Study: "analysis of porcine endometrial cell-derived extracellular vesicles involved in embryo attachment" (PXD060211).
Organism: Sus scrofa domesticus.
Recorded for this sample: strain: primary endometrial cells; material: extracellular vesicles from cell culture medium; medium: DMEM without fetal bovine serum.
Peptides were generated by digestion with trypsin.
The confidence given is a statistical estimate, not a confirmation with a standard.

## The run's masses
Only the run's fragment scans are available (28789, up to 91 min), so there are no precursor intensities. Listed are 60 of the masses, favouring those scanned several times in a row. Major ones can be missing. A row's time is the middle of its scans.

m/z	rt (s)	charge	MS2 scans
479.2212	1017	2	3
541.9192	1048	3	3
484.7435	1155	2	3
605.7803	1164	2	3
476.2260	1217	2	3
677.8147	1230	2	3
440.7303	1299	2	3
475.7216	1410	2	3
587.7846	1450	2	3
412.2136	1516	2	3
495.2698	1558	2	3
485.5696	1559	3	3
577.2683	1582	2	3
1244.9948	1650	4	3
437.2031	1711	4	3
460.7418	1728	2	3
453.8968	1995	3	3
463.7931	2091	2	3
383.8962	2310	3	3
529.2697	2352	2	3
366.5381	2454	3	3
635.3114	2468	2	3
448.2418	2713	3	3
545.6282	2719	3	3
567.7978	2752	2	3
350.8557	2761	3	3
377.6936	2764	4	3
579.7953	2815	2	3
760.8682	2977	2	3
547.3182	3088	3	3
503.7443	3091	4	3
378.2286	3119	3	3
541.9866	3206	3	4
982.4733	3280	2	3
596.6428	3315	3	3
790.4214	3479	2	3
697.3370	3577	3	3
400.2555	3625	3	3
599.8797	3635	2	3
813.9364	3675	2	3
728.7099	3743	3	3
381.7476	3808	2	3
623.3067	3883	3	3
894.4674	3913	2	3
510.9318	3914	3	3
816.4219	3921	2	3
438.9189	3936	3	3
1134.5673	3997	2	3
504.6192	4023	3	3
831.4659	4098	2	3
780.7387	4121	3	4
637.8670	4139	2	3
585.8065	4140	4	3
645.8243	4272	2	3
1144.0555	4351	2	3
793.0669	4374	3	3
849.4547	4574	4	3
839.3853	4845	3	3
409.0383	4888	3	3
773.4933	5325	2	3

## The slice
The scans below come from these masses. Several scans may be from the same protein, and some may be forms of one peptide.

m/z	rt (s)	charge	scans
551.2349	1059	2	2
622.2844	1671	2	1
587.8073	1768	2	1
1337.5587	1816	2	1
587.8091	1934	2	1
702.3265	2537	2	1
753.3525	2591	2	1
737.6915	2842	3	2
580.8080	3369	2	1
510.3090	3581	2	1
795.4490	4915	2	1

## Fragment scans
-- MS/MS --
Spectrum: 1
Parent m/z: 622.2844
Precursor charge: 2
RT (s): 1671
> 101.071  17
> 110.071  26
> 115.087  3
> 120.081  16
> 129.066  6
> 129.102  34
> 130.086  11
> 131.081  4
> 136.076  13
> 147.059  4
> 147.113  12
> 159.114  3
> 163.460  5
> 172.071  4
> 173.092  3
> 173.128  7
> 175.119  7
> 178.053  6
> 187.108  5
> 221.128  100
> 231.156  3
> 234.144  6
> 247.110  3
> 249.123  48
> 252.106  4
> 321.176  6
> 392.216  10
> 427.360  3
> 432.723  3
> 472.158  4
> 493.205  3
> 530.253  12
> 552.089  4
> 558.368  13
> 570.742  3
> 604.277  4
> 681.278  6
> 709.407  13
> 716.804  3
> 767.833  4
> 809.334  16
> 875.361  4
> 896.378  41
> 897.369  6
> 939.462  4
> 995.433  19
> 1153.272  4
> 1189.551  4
Best match: TFVSGAC[+71.0371]DASSK, probability 90%
Interpreted peaks: 147.113 (y1 +K), 234.144 (y2 +S), 321.176 (y3 +S), 392.216 (y4 +A), 681.278 (y6 +C[+71.0371]D), 809.334 (y8 +GA), 896.378 (y9 +S), 995.433 (y10 +V), 249.123 (b2 +TF), 129.102 (y1-18), 130.086 (y1-17), 221.128 (a2), 101.071 (internal GA-28), 129.066 (internal GA), 159.114 (internal VS-28), 187.108 (internal VS), 120.081 (immonium F)

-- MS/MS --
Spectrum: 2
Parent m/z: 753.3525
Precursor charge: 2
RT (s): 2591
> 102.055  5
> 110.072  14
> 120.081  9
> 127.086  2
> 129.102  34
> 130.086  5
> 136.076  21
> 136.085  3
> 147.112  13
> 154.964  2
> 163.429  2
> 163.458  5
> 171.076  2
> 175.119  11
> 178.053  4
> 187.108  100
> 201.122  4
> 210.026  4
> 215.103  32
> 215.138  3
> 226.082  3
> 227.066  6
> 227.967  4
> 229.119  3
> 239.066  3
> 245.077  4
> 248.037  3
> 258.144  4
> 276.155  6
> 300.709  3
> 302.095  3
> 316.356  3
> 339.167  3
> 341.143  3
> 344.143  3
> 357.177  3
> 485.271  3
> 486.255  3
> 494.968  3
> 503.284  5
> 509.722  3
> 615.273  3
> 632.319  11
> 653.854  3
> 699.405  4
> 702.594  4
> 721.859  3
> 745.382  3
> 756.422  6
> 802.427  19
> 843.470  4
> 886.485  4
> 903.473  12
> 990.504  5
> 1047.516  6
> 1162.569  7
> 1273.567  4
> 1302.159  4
Best match: DVEDGSTGLEQVEK, probability 99%
Interpreted peaks: 147.112 (y1 +K), 276.155 (y2 +E), 503.284 (y4 +QV), 632.319 (y5 +E), 802.427 (y7 +GL), 903.473 (y8 +T), 990.504 (y9 +S), 1047.516 (y10 +G), 1162.569 (y11 +D), 215.103 (b2 +DV), 344.143 (b3 +E), 129.102 (y1-18), 130.086 (y1-17), 258.144 (y2-18), 485.271 (y4-18), 486.255 (y4-17), 1273.567 (y12-18), 187.108 (a2), 201.122 (internal VE-28), 227.066 (internal ED-18), 229.119 (internal VE), 245.077 (internal ED), 302.095 (internal EDG), 339.167 (internal EQV-18), 357.177 (internal EQV), 102.055 (immonium E)

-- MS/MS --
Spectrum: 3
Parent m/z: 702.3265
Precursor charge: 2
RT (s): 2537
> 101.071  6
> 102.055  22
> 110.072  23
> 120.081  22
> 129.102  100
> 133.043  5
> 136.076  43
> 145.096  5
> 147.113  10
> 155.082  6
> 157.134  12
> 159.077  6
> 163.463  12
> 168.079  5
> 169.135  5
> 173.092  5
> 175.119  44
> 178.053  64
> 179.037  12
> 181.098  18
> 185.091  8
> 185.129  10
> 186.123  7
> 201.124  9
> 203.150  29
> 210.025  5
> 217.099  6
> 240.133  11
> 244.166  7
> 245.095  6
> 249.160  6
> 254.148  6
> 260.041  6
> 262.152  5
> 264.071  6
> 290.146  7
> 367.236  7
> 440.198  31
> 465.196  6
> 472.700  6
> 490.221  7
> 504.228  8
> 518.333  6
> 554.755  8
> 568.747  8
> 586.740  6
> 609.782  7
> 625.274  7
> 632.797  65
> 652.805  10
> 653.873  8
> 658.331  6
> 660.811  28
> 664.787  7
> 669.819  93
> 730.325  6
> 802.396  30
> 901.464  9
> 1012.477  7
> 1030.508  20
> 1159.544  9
Best match: M(ox)PEEVVNAVEDR, probability 90%
Interpreted peaks: 175.119 (y1 +R), 290.146 (y2 +D), 802.396 (y7), 901.464 (y8 +V), 1030.508 (y9 +E), 1159.544 (y10 +E), 245.095 (b2 +M(ox)P), 181.098 (b2-64), 217.099 (a2), 102.055 (immonium E)

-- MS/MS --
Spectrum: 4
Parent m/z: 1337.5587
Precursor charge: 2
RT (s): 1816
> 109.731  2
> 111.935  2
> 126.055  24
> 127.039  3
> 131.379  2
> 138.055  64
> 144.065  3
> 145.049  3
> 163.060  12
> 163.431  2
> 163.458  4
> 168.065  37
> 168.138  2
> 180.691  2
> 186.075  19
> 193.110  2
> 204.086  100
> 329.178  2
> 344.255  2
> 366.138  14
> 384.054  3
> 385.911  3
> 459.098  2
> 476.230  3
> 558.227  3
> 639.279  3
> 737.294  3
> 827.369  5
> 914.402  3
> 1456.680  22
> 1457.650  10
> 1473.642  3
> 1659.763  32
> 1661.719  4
Best match: not identified

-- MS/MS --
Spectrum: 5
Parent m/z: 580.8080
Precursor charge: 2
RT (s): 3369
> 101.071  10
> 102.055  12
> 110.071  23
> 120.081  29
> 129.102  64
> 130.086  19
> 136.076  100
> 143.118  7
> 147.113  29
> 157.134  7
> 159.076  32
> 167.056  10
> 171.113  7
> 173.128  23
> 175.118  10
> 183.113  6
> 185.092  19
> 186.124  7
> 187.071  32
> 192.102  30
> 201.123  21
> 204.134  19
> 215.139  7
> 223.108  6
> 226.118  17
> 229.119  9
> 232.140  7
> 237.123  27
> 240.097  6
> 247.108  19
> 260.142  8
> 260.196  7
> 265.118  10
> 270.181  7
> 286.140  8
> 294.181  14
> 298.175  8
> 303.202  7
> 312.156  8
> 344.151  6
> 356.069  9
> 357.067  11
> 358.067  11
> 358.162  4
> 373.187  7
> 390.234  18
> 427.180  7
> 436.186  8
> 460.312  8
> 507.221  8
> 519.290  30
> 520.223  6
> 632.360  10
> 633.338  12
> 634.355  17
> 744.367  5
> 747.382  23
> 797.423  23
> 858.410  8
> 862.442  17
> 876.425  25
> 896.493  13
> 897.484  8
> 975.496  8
Best match: YTVYC[+71.0371]SLIK, probability 90%
Interpreted peaks: 147.113 (y1 +K), 260.196 (y2 +I), 460.312 (y4 +SL), 634.355 (y5 +C[+71.0371]), 797.423 (y6 +Y), 896.493 (y7 +V), 265.118 (b2 +YT), 129.102 (y1-18), 130.086 (y1-17), 247.108 (b2-18), 237.123 (a2), 136.076 (immonium Y)

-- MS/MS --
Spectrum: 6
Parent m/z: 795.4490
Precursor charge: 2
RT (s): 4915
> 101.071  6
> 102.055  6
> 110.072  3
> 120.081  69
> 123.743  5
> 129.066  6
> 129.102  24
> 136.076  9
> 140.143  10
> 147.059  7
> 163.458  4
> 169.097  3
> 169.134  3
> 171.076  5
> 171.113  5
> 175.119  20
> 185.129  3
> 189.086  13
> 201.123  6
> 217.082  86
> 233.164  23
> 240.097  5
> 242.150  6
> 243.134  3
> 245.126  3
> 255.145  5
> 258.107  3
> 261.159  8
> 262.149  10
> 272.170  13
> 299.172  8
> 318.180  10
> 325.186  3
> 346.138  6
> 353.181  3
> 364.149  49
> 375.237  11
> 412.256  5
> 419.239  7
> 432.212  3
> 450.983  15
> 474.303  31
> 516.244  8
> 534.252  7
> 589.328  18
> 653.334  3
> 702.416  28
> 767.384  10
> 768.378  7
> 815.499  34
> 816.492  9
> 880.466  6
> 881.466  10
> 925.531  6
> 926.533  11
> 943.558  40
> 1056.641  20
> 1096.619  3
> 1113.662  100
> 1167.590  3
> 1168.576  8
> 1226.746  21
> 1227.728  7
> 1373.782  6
Best match: SEFIGLQLLDVLSR, probability 99%
Interpreted peaks: 175.119 (y1 +R), 262.149 (y2 +S), 375.237 (y3 +L), 474.303 (y4 +V), 589.328 (y5 +D), 702.416 (y6 +L), 815.499 (y7 +L), 943.558 (y8 +Q), 1056.641 (y9 +L), 1113.662 (y10 +G), 1226.746 (y11 +I), 217.082 (b2 +SE), 364.149 (b3 +F), 534.252 (b5 +IG), 245.126 (y2-17), 926.533 (y8-17), 346.138 (b3-18), 516.244 (b5-18), 189.086 (a2), 171.113 (internal IG), 201.123 (internal LS), 233.164 (internal FI-28), 242.150 (internal LQ), 261.159 (internal FI), 299.172 (internal GLQ), 318.180 (internal FIG), 412.256 (internal IGLQ), 101.071 (immonium Q), 102.055 (immonium E), 120.081 (immonium F)

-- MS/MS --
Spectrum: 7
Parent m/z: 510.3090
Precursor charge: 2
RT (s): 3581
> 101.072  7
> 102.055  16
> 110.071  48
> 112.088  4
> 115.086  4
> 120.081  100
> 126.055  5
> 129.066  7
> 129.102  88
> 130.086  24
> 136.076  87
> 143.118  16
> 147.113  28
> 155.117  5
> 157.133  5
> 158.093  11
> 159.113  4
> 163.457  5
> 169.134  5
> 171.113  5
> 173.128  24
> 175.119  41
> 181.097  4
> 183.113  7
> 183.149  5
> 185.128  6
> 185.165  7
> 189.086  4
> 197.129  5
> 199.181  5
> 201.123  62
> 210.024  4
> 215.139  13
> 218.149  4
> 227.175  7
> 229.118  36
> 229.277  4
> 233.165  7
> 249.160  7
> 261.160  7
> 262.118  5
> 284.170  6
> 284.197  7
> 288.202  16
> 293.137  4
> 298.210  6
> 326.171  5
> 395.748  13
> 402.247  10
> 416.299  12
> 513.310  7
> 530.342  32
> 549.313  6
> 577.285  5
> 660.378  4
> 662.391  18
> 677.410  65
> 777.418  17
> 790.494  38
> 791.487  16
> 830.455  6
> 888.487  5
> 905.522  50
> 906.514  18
Best match: LLMLFNLR, probability 99%
Interpreted peaks: 175.119 (y1 +R), 288.202 (y2 +L), 402.247 (y3 +N), 549.313 (y4 +F), 662.391 (y5 +L), 906.514 (y7 +LM), 227.175 (b2 +LL), 158.093 (y1-17), 199.181 (a2), 112.088 (immonium R-17), 120.081 (immonium F)

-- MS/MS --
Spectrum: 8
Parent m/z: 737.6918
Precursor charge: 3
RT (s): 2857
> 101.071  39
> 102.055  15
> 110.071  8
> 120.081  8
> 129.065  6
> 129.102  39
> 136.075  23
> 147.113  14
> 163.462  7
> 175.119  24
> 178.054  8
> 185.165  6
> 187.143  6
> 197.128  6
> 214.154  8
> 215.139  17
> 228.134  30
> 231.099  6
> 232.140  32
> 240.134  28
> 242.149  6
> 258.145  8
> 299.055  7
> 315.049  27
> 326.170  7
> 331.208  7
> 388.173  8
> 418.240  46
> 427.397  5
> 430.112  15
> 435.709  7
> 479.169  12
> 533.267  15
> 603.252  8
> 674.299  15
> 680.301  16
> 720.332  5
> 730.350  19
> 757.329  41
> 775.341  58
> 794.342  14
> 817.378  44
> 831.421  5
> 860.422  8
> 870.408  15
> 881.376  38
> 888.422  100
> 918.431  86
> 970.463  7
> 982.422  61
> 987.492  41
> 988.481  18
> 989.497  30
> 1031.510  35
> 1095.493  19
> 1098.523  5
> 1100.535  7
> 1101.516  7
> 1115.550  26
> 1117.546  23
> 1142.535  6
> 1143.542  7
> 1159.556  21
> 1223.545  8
Best match: KAC[+71.0371]NDATLVQITSNM[+15.9949]DSVGR with an M+1 precursor, probability 90%
Interpreted peaks: 175.119 (y1 +R), 232.140 (y2 +G), 331.208 (y3 +V), 418.240 (y4 +S), 533.267 (y5 +D), 680.301 (y6 +M[+15.9949]), 794.342 (y7 +N), 881.376 (y8 +S), 982.422 (y9 +T), 603.252 (b5), 775.341 (b7 +AT), 388.173 (b7(2+)), 888.422 (b8 +L), 987.492 (b9 +V), 1115.550 (b10 +Q), 730.350 (y7-64), 817.378 (y8-64), 918.431 (y9-64), 1031.510 (y10-64), 757.329 (b7-18), 870.408 (b8-18), 435.709 (b8-18(2+)), 970.463 (b9-17), 1098.523 (b10-17), 860.422 (a8), 187.143 (internal TL-28), 197.128 (internal TL-18), 214.154 (internal QI-28), 215.139 (internal TL), 228.134 (internal VQ), 242.149 (internal QI), 101.071 (immonium Q)

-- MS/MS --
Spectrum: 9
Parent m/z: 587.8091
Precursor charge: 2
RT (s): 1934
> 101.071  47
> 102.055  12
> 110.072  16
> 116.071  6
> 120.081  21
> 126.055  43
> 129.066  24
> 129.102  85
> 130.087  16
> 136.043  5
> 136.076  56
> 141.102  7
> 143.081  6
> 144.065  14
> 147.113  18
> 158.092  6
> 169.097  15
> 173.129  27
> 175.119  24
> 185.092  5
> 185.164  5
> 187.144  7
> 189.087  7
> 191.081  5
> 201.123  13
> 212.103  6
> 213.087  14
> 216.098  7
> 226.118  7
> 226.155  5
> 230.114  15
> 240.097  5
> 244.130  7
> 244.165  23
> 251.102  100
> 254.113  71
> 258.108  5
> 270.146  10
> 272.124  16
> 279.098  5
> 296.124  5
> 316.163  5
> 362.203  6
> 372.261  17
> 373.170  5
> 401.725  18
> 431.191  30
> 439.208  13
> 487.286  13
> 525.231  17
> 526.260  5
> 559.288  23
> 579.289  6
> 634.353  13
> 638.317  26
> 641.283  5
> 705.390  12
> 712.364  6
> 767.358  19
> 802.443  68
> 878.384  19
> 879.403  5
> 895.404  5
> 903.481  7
Best match: (ac)-TQTPAFDKPK, probability 99%
Interpreted peaks: 147.113 (y1 +K), 244.165 (y2 +P), 372.261 (y3 +K), 487.286 (y4 +D), 634.353 (y5 +F), 705.390 (y6 +A), 802.443 (y7 +P), 401.725 (y7(2+)), 903.481 (y8 +T), 144.065 (b1 +(ac)-T), 272.124 (b2 +Q), 373.170 (b3 +T), 129.102 (y1-18), 130.087 (y1-17), 226.155 (y2-18), 254.113 (b2-18), 116.071 (a1), 244.130 (a2), 579.289 (parent-17(2+)), 270.146 (internal TPA), 316.163 (internal PAF), 431.191 (internal PAFD), 559.288 (internal PAFDK), 101.071 (immonium Q), 120.081 (immonium F)

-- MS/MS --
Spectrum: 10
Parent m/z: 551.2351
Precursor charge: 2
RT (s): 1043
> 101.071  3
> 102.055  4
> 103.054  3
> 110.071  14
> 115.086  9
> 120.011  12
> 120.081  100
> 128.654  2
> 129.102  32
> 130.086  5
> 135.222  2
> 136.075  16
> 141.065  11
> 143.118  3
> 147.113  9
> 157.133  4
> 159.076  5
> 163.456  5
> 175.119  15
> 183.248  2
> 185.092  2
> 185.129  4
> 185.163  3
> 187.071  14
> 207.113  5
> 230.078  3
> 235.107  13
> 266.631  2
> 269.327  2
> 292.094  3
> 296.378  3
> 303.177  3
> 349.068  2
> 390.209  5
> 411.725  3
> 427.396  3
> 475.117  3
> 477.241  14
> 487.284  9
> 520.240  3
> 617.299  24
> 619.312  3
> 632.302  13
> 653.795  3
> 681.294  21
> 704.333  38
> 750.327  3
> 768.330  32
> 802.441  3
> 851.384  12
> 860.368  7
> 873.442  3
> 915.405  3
Best match: ADFSGM(ox)SSQR, probability 99%
Interpreted peaks: 175.119 (y1 +R), 303.177 (y2 +Q), 390.209 (y3 +S), 477.241 (y4 +S), 681.294 (y6 +GM(ox)), 768.330 (y7 +S), 915.405 (y8 +F), 187.071 (b2 +AD), 617.299 (y6-64), 704.333 (y7-64), 159.076 (a2), 207.113 (internal FS-28), 235.107 (internal FS), 292.094 (internal SGM(ox)), 101.071 (immonium Q), 120.081 (immonium F)

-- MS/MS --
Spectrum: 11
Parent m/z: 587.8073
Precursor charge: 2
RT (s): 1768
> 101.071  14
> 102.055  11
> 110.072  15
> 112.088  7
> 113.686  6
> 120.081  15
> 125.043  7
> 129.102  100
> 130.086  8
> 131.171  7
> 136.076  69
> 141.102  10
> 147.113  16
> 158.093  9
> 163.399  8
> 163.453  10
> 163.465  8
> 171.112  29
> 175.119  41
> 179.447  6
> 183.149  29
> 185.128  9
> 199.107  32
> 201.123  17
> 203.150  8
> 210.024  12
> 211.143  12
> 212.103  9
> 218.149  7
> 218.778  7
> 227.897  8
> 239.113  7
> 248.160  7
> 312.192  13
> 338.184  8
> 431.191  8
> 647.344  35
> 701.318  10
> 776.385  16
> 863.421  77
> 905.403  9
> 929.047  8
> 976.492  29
Best match: TPLSESGVTQR, probability 99%
Interpreted peaks: 175.119 (y1 +R), 647.344 (y6), 776.385 (y7 +E), 863.421 (y8 +S), 976.492 (y9 +L), 199.107 (b2 +TP), 312.192 (b3 +L), 158.093 (y1-17), 171.112 (a2), 101.071 (immonium Q), 102.055 (immonium E), 112.088 (immonium R-17)

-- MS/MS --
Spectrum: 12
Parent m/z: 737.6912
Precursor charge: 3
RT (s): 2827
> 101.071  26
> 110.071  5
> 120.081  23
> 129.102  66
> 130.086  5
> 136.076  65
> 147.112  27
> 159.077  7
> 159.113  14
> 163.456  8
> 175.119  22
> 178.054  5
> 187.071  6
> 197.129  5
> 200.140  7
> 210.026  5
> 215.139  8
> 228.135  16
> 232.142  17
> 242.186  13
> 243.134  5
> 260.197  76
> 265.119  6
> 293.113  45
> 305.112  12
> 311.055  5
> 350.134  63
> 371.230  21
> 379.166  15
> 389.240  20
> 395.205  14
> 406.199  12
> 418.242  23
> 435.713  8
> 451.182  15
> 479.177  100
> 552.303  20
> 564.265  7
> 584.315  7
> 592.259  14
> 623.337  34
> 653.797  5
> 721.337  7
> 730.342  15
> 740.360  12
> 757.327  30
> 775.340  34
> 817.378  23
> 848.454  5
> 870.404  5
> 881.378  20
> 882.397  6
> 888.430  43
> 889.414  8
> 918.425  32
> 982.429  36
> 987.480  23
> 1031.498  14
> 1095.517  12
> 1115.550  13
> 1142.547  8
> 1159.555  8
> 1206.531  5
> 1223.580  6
Best match: KAC[+71.0371]NDATLVQITSNM[+15.9949]DSVGR with an M+1 precursor, probability 90%
Interpreted peaks: 175.119 (y1 +R), 232.142 (y2 +G), 418.242 (y4 +SV), 881.378 (y8), 982.429 (y9 +T), 1095.517 (y10 +I), 1223.580 (y11 +Q), 200.140 (b2 +KA), 775.340 (b7), 888.430 (b8 +L), 987.480 (b9 +V), 1115.550 (b10 +Q), 817.378 (y8-64), 918.425 (y9-64), 1206.531 (y11-17), 757.327 (b7-18), 379.166 (b7-18(2+)), 870.404 (b8-18), 435.713 (b8-18(2+)), 101.071 (immonium Q)

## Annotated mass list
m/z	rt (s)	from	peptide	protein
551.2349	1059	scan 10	ADFSGM(ox)SSQR	SERPINB6
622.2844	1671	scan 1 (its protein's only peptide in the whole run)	TFVSGAC[+71.0371]DASSK	GNB4 (rests on one peptide)
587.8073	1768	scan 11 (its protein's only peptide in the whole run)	TPLSESGVTQR	OSGEP (rests on one peptide)
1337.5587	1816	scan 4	unknown	-
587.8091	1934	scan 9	(ac)-TQTPAFDKPK	ADA
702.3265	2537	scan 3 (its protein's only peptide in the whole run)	M(ox)PEEVVNAVEDR	Repulsive guidance molecule A (A0A8D0MD13) (rests on one peptide)
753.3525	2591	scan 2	DVEDGSTGLEQVEK	SERPINB5
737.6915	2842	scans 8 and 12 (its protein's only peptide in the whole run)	KAC[+71.0371]NDATLVQITSNM[+15.9949]DSVGR with an M+1 precursor	GNB4 (rests on one peptide)
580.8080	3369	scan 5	YTVYC[+71.0371]SLIK	EIF3M
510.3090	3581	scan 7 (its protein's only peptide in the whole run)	LLMLFNLR	MEI1 (rests on one peptide)
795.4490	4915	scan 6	SEFIGLQLLDVLSR	GBD/FH3 domain-containing protein (A0A8D0XN23)

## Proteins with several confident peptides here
- Scans 1, 8 and 12: 2 peptides of G protein subunit beta 4 (GNB4, A0A8D0P4X9). These scans cover residues 23-42 and 198-209 of its 340 residues.